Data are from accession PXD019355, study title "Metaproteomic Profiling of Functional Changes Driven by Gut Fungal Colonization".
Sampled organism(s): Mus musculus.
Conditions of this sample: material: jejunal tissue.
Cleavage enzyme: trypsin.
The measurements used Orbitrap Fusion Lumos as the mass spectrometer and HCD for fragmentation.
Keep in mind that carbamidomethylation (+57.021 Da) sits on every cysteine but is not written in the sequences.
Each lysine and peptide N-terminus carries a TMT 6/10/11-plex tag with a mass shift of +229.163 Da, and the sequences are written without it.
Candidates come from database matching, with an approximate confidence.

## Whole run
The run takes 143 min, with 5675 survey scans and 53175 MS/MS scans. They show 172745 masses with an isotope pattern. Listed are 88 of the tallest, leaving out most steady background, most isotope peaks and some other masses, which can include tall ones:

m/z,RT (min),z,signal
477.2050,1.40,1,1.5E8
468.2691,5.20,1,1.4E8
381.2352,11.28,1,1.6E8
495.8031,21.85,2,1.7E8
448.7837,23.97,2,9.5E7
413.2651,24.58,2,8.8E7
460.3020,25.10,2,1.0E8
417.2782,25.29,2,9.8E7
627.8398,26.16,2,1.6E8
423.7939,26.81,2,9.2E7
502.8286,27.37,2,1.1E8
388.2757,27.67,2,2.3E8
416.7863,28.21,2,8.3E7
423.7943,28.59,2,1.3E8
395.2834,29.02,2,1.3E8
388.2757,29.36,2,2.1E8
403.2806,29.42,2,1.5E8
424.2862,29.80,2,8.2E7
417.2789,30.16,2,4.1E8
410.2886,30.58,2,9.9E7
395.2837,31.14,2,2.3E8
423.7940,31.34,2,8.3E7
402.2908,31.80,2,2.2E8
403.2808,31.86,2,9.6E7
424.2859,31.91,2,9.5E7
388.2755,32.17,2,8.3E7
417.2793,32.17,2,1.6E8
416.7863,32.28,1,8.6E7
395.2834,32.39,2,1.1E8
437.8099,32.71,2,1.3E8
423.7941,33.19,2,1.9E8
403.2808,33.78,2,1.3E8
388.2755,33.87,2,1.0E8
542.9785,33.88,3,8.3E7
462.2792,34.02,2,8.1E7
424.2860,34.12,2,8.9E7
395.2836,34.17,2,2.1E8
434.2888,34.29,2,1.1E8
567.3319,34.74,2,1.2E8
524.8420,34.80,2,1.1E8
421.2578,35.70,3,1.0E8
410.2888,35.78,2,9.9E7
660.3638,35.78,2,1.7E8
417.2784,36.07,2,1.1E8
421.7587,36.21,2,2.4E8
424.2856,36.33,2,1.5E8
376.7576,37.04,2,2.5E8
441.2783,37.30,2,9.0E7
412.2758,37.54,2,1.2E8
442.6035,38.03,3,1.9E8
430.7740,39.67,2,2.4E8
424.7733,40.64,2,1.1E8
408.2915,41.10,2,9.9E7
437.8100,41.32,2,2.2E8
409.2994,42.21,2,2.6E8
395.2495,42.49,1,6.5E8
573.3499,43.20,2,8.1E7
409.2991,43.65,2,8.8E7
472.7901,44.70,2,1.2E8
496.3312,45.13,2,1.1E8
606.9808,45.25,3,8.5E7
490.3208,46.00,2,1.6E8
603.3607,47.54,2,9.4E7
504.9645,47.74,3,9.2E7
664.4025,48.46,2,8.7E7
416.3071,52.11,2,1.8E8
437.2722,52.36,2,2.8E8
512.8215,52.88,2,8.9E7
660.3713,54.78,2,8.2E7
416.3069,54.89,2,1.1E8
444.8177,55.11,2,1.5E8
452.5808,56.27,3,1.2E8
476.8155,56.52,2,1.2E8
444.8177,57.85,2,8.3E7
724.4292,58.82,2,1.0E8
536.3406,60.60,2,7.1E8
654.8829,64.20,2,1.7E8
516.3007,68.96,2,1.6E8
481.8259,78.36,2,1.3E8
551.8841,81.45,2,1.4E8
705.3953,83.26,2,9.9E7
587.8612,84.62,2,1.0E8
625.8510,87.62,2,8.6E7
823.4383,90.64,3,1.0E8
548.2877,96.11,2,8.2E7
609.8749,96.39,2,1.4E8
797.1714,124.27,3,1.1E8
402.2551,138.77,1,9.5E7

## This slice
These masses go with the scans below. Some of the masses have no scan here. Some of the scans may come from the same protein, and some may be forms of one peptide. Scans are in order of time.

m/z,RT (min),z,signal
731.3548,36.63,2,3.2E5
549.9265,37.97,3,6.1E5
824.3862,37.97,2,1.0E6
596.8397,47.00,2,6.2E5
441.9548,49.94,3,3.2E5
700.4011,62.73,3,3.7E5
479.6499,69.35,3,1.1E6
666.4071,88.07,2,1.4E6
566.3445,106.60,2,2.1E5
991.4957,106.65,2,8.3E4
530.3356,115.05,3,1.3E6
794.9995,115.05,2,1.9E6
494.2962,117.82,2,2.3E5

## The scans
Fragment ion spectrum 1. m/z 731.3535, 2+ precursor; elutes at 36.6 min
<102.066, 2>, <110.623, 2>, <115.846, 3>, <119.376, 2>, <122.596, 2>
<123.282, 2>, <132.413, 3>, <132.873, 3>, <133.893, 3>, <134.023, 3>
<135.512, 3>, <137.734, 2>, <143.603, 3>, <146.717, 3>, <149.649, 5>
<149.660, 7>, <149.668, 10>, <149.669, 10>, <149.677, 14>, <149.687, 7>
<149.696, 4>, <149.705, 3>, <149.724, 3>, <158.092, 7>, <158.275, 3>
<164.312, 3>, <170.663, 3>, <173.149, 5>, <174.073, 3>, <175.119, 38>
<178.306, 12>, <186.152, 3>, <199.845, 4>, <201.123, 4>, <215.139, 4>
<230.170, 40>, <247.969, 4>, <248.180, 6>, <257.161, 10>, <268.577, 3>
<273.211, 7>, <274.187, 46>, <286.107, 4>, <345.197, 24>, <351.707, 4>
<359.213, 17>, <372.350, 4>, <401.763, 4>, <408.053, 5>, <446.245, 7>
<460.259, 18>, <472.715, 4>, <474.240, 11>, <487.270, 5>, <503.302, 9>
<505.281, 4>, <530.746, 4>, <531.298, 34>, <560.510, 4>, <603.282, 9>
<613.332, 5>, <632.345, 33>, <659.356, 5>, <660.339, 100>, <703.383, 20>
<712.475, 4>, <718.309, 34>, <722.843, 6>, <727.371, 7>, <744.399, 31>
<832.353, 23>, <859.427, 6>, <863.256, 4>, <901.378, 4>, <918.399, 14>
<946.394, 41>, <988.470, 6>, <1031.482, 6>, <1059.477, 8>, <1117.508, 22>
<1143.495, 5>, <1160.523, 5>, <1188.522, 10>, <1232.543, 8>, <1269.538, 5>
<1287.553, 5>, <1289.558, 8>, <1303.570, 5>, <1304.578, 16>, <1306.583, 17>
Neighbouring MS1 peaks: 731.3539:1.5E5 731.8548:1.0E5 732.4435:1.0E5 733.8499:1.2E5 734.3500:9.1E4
What each peak is:
175.119: y1+ +R
274.187: y2+ +V
744.399: y6+
859.427: y7+ +D
988.470: y8+ +E
1117.508: y9+ +E
345.197: b1+ +D
474.240: b2+ +E
603.282: b3+ +E
718.309: b4+ +D
832.353: b5+ +N
946.394: b6+ +N
1059.477: b7+ +L
1188.522: b8+ +E
158.092: y1-NH3+
257.161: y2-NH3+
613.332: y5-NH3+
727.371: y6-NH3+
446.245: a2+
918.399: a6+
1031.482: a7+
1160.523: a8+
722.843: precursor-NH3++
230.170: whole tag
Leading candidate: DEEDNNLEVR [0.99]
From: Dolichyl-diphosphooligosaccharide--protein glycosyltransferase subunit 1 (Rpn1, Q91YQ5)

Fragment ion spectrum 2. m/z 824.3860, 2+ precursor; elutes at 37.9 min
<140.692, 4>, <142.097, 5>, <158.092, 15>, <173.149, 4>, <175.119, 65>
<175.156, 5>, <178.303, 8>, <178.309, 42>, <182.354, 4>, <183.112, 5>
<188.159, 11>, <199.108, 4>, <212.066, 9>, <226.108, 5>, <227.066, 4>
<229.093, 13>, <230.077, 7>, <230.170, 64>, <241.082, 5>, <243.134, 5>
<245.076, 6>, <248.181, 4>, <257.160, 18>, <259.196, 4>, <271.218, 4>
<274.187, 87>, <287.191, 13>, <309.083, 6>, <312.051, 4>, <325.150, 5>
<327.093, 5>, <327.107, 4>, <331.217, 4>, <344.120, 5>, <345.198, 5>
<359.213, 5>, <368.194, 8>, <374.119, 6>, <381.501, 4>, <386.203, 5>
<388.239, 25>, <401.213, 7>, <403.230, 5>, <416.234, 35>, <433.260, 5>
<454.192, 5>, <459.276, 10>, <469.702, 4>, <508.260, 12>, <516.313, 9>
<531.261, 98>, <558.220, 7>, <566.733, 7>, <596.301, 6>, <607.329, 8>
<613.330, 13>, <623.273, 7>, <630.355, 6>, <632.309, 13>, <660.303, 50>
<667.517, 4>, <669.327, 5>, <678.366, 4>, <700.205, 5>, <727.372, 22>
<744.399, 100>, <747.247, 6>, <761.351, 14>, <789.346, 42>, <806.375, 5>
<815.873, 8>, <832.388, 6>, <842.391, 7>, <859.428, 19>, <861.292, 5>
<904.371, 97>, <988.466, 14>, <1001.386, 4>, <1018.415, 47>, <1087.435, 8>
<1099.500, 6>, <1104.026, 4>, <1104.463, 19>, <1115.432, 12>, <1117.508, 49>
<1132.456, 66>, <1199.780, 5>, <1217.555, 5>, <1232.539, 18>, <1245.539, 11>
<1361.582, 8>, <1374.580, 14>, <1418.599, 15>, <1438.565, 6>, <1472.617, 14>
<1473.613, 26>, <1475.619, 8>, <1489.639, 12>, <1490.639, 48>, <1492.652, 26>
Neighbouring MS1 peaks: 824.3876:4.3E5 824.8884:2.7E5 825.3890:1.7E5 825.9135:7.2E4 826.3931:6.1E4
Compared with scan 1, this peptide measures about 186.06 Da heavier. Shared peaks include scan 1's y1+, y2+, y6+, y7+, y8+ and y9+. Shifted by that mass: that scan's b1+ to 531.261 (b3+ here), b2+ to 660.303 (b4+ here), b3+ to 789.346 (b5+ here), b4+ to 904.371 (b6+ here), b5+ to 1018.415 (b7+ here).
What each peak is:
175.119: y1+ +R
274.187: y2+ +V
403.230: y3+ +E
516.313: y4+ +L
630.355: y5+ +N
744.399: y6+ +N
859.428: y7+ +D
988.466: y8+ +E
1117.508: y9+ +E
1232.539: y10+ +D
1361.582: y11+ +E
287.191: b1+ +G
416.234: b2+ +E
531.261: b3+ +D
660.303: b4+ +E
789.346: b5+ +E
904.371: b6+ +D
1018.415: b7+ +N
1132.456: b8+ +N
1245.539: b9+ +L
1374.580: b10+ +E
158.092: y1-NH3+
257.160: y2-NH3+
386.203: y3-NH3+
613.330: y5-NH3+
727.372: y6-NH3+
842.391: y7-NH3+
1099.500: y9-H2O+
1001.386: b7-NH3+
1115.432: b8-NH3+
259.196: a1+
388.239: a2+
632.309: a4+
761.351: a5+
1104.463: a8+
1217.555: a9+
815.873: precursor-NH3++
227.066: internal ED-H2O
229.093: internal NN
230.077: internal DN
243.134: internal LE
245.076: internal ED
344.120: internal DNN
374.119: internal EDE
230.170: whole tag
Leading candidate: GEDEEDNNLEVR [0.99]
From: Dolichyl-diphosphooligosaccharide--protein glycosyltransferase subunit 1 (Rpn1, Q91YQ5)

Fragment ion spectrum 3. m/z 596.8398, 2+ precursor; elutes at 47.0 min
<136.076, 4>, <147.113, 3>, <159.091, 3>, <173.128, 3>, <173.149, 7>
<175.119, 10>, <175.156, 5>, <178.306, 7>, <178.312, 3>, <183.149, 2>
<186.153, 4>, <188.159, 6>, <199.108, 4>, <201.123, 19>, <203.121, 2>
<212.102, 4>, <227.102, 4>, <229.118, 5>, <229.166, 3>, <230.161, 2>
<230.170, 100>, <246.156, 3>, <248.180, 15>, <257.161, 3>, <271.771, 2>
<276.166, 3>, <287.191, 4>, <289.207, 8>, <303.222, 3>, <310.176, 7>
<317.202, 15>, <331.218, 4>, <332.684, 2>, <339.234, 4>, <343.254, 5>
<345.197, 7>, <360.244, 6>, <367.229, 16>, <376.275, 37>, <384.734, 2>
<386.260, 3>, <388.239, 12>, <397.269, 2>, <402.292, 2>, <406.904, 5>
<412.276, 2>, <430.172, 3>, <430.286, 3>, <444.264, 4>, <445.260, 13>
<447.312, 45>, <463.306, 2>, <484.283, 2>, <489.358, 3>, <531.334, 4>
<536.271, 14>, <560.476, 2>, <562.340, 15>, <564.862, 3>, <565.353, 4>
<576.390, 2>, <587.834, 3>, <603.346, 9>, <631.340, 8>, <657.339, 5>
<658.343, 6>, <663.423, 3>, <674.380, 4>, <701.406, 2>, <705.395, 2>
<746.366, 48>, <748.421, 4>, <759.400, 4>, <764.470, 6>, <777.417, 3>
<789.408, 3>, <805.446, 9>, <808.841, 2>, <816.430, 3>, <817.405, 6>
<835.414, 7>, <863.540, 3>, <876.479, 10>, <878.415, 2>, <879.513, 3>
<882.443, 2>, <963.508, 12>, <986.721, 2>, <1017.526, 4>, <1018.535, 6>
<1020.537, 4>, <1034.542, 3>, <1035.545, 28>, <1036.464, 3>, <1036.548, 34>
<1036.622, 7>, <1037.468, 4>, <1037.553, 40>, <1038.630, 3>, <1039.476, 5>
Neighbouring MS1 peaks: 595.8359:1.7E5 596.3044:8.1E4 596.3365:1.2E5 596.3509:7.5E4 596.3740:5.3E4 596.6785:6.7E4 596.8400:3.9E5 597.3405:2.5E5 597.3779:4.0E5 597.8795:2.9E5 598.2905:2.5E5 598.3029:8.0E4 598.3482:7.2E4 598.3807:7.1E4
What each peak is:
376.275: y1+ +K
447.312: y2+ +A
562.340: y3+ +D
748.421: y4+ +W
805.446: y5+ +G
876.479: y6+ +A
317.202: b1+ +S
388.239: b2+ +A
445.260: b3+ +G
631.340: b4+ +W
746.366: b5+ +D
817.405: b6+ +A
430.286: y2-NH3+
289.207: a1+
360.244: a2+
603.346: a4+
789.408: a6+
587.834: precursor-H2O++
430.172: internal AGWD
159.091: Imm-W
230.170: whole tag
Leading candidate: SAGWDAK [0.99]
From: Retinol dehydrogenase 7 (Rdh7, O88451) (or a close relative)

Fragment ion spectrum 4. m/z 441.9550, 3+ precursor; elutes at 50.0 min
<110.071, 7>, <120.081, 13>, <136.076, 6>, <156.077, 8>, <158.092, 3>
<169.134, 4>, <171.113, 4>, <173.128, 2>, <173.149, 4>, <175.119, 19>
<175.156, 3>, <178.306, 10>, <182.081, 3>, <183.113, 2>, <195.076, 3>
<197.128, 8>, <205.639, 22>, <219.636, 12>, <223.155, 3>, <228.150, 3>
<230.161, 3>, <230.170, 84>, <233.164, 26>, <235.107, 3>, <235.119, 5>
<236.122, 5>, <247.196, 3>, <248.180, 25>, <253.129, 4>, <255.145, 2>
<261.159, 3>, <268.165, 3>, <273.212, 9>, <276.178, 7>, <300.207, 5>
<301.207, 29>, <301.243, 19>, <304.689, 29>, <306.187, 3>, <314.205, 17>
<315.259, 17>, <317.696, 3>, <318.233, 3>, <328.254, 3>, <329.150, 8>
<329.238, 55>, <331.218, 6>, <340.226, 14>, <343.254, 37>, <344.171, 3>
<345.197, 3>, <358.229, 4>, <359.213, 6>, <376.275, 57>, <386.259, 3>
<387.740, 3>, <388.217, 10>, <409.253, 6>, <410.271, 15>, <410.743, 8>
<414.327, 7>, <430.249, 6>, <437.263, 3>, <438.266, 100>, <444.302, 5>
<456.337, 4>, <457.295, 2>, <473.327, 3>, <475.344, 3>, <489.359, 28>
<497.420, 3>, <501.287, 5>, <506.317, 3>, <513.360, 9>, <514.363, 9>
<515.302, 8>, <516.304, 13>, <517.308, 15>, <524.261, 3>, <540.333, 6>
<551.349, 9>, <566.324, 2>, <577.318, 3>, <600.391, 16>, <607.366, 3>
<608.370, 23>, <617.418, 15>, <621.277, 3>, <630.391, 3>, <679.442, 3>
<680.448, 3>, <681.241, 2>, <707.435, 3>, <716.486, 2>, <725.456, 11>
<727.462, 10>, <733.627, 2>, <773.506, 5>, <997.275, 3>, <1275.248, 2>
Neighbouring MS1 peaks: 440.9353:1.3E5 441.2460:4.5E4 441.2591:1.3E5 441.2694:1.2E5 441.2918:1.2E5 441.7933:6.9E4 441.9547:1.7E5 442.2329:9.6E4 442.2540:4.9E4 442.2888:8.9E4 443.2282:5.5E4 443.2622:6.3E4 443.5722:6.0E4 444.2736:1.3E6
What each peak is:
376.275: y1+ +K
489.359: y2+ +I
617.418: y3+ +Q
716.486: y4+ +V
773.506: y5+ +G
301.207: b1+ +A
438.266: b2+ +H
219.636: b2++
551.349: b3+ +L
276.178: b3++
608.370: b4+ +G
304.689: b4++
707.435: b5+ +V
600.391: y3-NH3+
273.212: a1+
410.271: a2+
679.442: a5+
110.071: Imm-H
230.170: whole tag
Leading candidate: AHLGVQIK [0.99]
From: Dolichyl-diphosphooligosaccharide--protein glycosyltransferase subunit 1 (Rpn1, Q91YQ5)

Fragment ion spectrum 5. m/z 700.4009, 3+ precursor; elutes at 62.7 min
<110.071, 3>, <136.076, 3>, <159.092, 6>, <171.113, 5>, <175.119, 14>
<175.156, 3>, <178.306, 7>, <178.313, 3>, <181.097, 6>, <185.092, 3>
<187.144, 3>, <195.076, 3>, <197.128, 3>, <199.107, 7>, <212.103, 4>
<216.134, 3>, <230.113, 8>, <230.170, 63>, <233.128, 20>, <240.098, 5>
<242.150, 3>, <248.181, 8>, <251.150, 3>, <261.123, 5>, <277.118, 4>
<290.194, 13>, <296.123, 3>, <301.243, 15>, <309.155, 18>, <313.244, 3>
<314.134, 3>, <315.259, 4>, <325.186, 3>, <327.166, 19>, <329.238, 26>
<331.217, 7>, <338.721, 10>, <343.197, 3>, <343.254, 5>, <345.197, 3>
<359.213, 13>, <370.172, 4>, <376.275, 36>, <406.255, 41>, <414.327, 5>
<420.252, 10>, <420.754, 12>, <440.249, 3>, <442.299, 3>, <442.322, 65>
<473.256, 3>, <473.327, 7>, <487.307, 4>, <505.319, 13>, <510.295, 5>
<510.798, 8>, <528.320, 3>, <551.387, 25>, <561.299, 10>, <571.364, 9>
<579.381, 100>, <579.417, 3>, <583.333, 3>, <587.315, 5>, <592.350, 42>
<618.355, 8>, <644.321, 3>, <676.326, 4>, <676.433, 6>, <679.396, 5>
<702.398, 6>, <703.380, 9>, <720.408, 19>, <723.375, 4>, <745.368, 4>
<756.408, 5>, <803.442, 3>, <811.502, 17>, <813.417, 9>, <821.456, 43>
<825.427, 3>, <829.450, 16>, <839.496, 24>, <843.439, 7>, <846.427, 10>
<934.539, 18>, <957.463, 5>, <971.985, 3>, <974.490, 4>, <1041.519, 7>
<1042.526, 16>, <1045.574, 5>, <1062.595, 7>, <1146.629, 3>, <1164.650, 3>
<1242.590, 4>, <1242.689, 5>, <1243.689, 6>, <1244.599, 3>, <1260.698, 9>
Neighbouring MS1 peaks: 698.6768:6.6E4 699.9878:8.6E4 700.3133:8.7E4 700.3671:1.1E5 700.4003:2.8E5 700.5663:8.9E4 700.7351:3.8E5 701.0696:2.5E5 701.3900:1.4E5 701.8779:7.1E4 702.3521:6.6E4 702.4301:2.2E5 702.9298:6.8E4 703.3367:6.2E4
What each peak is:
376.275: y1+ +K
505.319: y2+ +E
592.350: y3+ +S
720.408: y4+ +Q
821.456: y5+ +T
934.539: y6+ +I
1062.595: y7+ +Q
1260.698: y9+ +PT
329.238: b1+ +V
442.322: b2+ +L
579.381: b3+ +H
290.194: b3++
676.433: b4+ +P
338.721: b4++
839.496: b5+ +Y
420.252: b5++
583.333: b8++ +PTQ
487.307: y2-H2O+
702.398: y4-H2O+
703.380: y4-NH3+
803.442: y5-H2O+
1045.574: y7-NH3+
1146.629: y8-NH3+
1242.689: y9-H2O+
510.295: b7-H2O++
301.243: a1+
414.327: a2+
551.387: a3+
811.502: a5+
171.113: internal PT-CO
181.097: internal PT-H2O
199.107: internal PT
212.103: internal TQ-H2O
230.113: internal TQ
233.128: internal PY-CO
242.150: internal QI
251.150: internal LH
261.123: internal PY
309.155: internal PTQ-H2O
325.186: internal TQI-H2O
327.166: internal PTQ
343.197: internal TQI
440.249: internal PTQI
110.071: Imm-H
136.076: Imm-Y
230.170: whole tag
1243.689: y9-H2O+ isotope
Leading candidate: VLHPYPTQITQSEK [0.99]
From: Dolichyl-diphosphooligosaccharide--protein glycosyltransferase subunit 1 (Rpn1, Q91YQ5)

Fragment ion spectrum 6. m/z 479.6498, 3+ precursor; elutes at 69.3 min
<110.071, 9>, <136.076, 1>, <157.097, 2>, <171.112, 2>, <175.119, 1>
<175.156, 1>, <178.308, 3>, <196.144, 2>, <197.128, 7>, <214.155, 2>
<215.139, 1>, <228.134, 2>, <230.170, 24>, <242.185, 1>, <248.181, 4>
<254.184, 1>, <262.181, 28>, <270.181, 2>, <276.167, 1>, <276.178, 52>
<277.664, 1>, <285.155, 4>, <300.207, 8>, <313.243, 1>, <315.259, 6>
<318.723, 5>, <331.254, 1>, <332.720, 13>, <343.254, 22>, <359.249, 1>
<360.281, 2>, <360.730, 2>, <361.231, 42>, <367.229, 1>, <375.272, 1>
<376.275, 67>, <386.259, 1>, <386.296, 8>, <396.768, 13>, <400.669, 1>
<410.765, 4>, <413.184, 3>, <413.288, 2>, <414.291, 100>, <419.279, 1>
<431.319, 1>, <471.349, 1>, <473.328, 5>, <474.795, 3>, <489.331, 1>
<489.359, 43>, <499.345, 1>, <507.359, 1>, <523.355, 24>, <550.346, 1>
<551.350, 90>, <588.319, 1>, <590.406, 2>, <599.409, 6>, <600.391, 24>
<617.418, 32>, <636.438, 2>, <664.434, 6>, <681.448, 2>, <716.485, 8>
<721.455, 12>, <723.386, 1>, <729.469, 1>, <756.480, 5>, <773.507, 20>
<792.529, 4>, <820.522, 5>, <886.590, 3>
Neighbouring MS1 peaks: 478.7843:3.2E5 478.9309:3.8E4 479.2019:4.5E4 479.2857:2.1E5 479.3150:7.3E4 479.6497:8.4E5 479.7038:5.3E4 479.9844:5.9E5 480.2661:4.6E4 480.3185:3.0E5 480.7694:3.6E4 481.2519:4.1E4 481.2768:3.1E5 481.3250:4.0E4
Compared with scan 4, the neutral mass is about 113.08 Da heavier. The peaks in common include scan 4's y1+, y2+, y3+, y4+ and y5+. Moved by the same mass, divided by the ion's charge: that scan's b1+ to 414.291 (b2+ here), b2+ to 551.350 (b3+ here), b2++ to 276.178 (b3++ here), b3+ to 664.434 (b4+ here), b3++ to 332.720 (b4++ here).
What each peak is:
376.275: y1+ +K
489.359: y2+ +I
617.418: y3+ +Q
716.485: y4+ +V
773.507: y5+ +G
886.590: y6+ +L
343.254: b1+ +L
414.291: b2+ +A
551.350: b3+ +H
276.178: b3++
664.434: b4+ +L
332.720: b4++
721.455: b5+ +G
361.231: b5++
820.522: b6+ +V
410.765: b6++
474.795: b7++ +Q
359.249: y1-NH3+
471.349: y2-H2O+
599.409: y3-H2O+
600.391: y3-NH3+
756.480: y5-NH3+
315.259: a1+
386.296: a2+
523.355: a3+
636.438: a4+
792.529: a6+
157.097: internal GV
171.112: internal LG
228.134: internal VQ
270.181: internal LGV
285.155: internal GVQ
110.071: Imm-H
230.170: whole tag
Leading candidate: LAHLGVQIK [0.99]
From: Dolichyl-diphosphooligosaccharide--protein glycosyltransferase subunit 1 (Rpn1, Q91YQ5)

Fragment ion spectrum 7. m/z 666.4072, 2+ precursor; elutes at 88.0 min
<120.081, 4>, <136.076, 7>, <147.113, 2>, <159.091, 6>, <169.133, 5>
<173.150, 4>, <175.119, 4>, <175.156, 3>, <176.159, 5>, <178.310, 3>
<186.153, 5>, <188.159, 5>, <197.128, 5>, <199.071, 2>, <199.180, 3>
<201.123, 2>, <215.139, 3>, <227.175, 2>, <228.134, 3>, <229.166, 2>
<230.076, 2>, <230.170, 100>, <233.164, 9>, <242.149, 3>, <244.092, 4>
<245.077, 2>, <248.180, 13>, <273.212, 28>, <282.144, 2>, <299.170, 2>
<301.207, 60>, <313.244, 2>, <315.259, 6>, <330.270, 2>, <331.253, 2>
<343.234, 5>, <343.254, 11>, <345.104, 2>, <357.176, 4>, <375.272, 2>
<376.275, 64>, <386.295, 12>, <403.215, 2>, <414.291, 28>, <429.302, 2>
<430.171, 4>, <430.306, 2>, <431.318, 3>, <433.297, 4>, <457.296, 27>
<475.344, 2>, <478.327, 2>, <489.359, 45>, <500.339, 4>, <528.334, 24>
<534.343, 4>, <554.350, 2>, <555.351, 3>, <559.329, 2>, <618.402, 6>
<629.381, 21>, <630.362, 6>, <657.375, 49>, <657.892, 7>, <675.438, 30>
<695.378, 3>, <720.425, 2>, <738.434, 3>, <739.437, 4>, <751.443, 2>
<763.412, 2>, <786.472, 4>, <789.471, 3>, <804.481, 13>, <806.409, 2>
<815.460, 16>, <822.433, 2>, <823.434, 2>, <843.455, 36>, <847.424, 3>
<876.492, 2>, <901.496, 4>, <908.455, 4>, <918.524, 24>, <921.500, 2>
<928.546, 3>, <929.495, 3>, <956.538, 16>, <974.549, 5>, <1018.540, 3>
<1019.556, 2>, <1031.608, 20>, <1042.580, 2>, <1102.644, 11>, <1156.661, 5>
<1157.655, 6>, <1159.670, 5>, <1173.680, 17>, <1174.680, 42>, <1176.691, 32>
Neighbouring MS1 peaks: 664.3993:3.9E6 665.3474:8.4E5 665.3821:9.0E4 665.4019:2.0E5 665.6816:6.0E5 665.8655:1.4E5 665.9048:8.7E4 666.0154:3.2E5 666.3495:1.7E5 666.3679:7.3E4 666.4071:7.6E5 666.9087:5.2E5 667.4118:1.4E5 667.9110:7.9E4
What each peak is:
376.275: y1+ +K
489.359: y2+ +L
675.438: y3+ +W
804.481: y4+ +E
918.524: y5+ +N
1031.608: y6+ +I
301.207: b1+ +A
414.291: b2+ +I
528.334: b3+ +N
657.375: b4+ +E
843.455: b5+ +W
956.538: b6+ +L
786.472: y4-H2O+
901.496: y5-NH3+
273.212: a1+
386.295: a2+
500.339: a3+
629.381: a4+
815.460: a5+
928.546: a6+
657.892: precursor-NH3++
228.134: internal IN
244.092: internal NE
357.176: internal INE
430.171: internal NEW
159.091: Imm-W
230.170: whole tag
Leading candidate: AINEWLK [0.99]
From: Retinol dehydrogenase 7 (Rdh7, O88451)

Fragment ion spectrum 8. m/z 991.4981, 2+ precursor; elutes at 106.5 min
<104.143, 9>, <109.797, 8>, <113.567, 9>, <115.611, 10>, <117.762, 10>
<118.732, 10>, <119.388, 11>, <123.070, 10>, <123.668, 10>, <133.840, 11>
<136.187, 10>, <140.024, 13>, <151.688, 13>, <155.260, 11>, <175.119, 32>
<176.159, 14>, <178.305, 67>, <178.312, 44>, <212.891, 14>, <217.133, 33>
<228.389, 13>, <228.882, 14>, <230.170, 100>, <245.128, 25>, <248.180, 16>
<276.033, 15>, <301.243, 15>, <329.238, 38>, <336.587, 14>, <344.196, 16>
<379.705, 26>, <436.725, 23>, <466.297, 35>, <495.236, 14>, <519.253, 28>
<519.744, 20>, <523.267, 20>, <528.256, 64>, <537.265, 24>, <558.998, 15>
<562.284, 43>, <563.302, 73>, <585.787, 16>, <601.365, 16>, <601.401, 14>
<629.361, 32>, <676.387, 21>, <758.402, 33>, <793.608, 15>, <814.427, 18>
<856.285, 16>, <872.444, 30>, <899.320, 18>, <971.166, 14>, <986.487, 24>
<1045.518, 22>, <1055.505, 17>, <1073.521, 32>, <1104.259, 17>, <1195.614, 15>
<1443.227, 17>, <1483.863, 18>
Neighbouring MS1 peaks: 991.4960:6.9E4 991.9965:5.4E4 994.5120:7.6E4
What each peak is:
329.238: b1+ +V
466.297: b2+ +H
629.361: b3+ +Y
758.402: b4+ +E
872.444: b5+ +N
986.487: b6+ +N
1073.521: b7+ +S
537.265: b7++
585.787: b8++ +P
1055.505: b7-H2O+
528.256: b7-H2O++
301.243: a1+
601.365: a3+
1045.518: a7+
230.170: whole tag
Leading candidate: VHYENNSPFLTITSM [0.99]
From: Dolichyl-diphosphooligosaccharide--protein glycosyltransferase subunit 1 (Rpn1, Q91YQ5)

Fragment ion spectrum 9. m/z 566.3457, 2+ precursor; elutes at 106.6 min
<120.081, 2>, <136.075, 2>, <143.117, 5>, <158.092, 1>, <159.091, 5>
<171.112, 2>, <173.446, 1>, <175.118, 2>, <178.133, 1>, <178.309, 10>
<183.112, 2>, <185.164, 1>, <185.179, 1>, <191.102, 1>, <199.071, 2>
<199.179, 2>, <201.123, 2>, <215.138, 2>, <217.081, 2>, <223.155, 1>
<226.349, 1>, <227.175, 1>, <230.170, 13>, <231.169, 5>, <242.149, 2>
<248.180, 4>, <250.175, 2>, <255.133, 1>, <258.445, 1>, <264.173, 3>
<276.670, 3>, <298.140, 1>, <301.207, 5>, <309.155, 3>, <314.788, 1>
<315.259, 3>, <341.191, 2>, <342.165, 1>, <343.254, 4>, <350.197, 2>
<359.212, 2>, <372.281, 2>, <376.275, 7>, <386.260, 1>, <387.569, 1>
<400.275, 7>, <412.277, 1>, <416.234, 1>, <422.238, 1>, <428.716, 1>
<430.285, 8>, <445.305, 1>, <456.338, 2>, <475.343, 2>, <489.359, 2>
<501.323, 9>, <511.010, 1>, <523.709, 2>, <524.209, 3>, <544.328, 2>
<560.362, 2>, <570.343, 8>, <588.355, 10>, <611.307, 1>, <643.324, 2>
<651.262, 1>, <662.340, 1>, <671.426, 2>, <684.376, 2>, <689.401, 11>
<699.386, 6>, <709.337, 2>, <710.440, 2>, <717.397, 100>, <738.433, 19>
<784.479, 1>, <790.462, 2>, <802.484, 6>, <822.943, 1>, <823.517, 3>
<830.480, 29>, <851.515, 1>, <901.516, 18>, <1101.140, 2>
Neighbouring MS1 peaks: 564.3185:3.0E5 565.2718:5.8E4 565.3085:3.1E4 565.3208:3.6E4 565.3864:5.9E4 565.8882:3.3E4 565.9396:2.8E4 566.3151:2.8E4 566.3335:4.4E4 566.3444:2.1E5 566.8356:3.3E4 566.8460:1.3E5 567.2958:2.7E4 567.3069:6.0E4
What each peak is:
231.169: y2+ +VL
544.328: y5+ +EIA
301.207: b1+ +A
400.275: b2+ +V
501.323: b3+ +T
588.355: b4+ +S
717.397: b5+ +E
830.480: b6+ +I
901.516: b7+ +A
570.343: b4-H2O+
699.386: b5-H2O+
372.281: a2+
560.362: a4+
689.401: a5+
802.484: a6+
143.117: internal AV-CO
171.112: internal AV
183.112: internal VT-H2O
199.071: internal SE-H2O
201.123: internal VT
217.081: internal SE
230.170: whole tag
Leading candidate: AVTSEIAVL [0.99]
From: Dolichyl-diphosphooligosaccharide--protein glycosyltransferase subunit 1 (Rpn1, Q91YQ5)

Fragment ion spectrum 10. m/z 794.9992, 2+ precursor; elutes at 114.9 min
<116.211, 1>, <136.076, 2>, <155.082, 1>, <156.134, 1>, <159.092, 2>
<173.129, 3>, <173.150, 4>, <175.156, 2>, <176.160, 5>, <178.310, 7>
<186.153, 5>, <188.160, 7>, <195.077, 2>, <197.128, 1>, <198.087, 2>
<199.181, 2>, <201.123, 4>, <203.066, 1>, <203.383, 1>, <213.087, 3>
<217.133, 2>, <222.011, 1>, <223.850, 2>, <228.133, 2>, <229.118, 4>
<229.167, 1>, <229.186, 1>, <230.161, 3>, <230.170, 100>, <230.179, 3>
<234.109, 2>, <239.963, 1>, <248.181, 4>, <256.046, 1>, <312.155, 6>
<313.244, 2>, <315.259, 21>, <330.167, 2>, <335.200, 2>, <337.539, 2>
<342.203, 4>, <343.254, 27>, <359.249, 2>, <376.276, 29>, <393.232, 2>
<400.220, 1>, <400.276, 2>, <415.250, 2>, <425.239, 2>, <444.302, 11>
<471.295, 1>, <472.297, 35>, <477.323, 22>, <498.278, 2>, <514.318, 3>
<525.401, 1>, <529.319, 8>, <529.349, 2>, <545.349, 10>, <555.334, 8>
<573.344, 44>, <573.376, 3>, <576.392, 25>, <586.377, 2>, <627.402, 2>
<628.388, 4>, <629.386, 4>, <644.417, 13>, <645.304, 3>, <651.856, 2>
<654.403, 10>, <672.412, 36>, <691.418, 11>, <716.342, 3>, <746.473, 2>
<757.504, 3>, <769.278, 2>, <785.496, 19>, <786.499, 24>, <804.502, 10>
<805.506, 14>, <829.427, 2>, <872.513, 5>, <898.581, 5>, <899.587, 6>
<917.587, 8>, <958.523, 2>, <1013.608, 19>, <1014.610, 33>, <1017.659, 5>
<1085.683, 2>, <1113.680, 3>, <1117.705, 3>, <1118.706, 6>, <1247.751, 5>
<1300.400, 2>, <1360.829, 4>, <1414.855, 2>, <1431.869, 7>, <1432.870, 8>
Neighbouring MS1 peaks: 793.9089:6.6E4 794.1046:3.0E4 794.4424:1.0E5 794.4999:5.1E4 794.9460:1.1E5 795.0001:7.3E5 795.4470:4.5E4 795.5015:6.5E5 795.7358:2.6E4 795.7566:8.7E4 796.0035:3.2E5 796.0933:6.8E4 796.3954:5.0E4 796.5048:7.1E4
What each peak is:
376.276: y1+ +K
477.323: y2+ +T
576.392: y3+ +V
691.418: y4+ +D
804.502: y5+ +L
917.587: y6+ +I
1117.705: y8+ +TV
343.254: b1+ +L
472.297: b2+ +E
573.344: b3+ +T
672.412: b4+ +V
785.496: b5+ +I
898.581: b6+ +L
1013.608: b7+ +D
359.249: y1-NH3+
555.334: b3-H2O+
654.403: b4-H2O+
315.259: a1+
444.302: a2+
545.349: a3+
644.417: a4+
757.504: a5+
173.129: internal TV-CO
201.123: internal TV
229.118: internal LD
312.155: internal ETV-H2O
330.167: internal ETV
342.203: internal ILD
230.170: whole tag
Leading candidate: LETVILDVTK [0.99]
From: Retinol dehydrogenase 7 (Rdh7, O88451) (or a close relative)

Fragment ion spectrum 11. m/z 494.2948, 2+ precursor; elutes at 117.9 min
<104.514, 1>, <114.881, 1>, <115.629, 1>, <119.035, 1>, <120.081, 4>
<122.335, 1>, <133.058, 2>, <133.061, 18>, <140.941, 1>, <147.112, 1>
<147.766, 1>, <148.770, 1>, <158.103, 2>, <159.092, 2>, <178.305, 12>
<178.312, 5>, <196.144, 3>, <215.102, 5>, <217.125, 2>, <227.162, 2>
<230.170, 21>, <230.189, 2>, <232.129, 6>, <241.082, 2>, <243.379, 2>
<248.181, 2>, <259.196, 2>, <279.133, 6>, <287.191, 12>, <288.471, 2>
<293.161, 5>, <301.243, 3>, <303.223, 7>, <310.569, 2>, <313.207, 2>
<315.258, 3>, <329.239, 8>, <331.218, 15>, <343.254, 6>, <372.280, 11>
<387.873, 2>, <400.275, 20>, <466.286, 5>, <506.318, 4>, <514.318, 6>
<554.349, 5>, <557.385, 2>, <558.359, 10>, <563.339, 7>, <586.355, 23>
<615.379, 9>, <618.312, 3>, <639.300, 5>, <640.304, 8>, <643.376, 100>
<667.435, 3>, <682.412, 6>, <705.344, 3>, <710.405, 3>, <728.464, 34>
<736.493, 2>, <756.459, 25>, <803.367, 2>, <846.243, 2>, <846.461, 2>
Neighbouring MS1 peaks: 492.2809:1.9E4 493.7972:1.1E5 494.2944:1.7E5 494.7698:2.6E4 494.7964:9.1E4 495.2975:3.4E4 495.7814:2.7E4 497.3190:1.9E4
What each peak is:
133.061: y1+ +N
232.129: y2+ +V
287.191: b1+ +G
400.275: b2+ +L
586.355: b3+ +W
643.376: b4+ +G
756.459: b5+ +L
215.102: y2-NH3+
259.196: a1+
372.280: a2+
558.359: a3+
615.379: a4+
728.464: a5+
159.092: Imm-W
230.170: whole tag
Leading candidate: GLWGLVN [0.98]
From: Retinol dehydrogenase 7 (Rdh7, O88451) (or a close relative)

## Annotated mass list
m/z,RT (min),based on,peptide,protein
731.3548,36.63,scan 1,DEEDNNLEVR,Rpn1
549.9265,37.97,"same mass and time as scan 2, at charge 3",GEDEEDNNLEVR,Rpn1
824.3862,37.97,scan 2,GEDEEDNNLEVR,Rpn1
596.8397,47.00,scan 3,SAGWDAK,Rdh7 (or a close relative)
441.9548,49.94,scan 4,AHLGVQIK,Rpn1
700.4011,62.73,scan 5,VLHPYPTQITQSEK,Rpn1
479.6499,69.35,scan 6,LAHLGVQIK,Rpn1
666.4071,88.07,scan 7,AINEWLK,Rdh7
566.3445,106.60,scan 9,AVTSEIAVL,Rpn1
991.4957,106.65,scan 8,VHYENNSPFLTITSM,Rpn1
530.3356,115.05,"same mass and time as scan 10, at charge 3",LETVILDVTK,Rdh7 (or a close relative)
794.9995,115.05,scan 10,LETVILDVTK,Rdh7 (or a close relative)
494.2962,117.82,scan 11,GLWGLVN,Rdh7 (or a close relative)

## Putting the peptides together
- Scans 1, 2, 4, 5, 6, 8 and 9: 7 peptides of Dolichyl-diphosphooligosaccharide--protein glycosyltransferase subunit 1 (Rpn1, Q91YQ5). These scans cover residues 82-102, 139-152, 217-231 and 526-534 of its 608 residues.
- Scans 3, 7, 10 and 11: 4 peptides of Retinol dehydrogenase 7 (Rdh7, O88451). These scans cover residues 77-86, 105-111, 119-125 and 281-287 of its 316 residues. 3 of the peptides could also come from a close relative.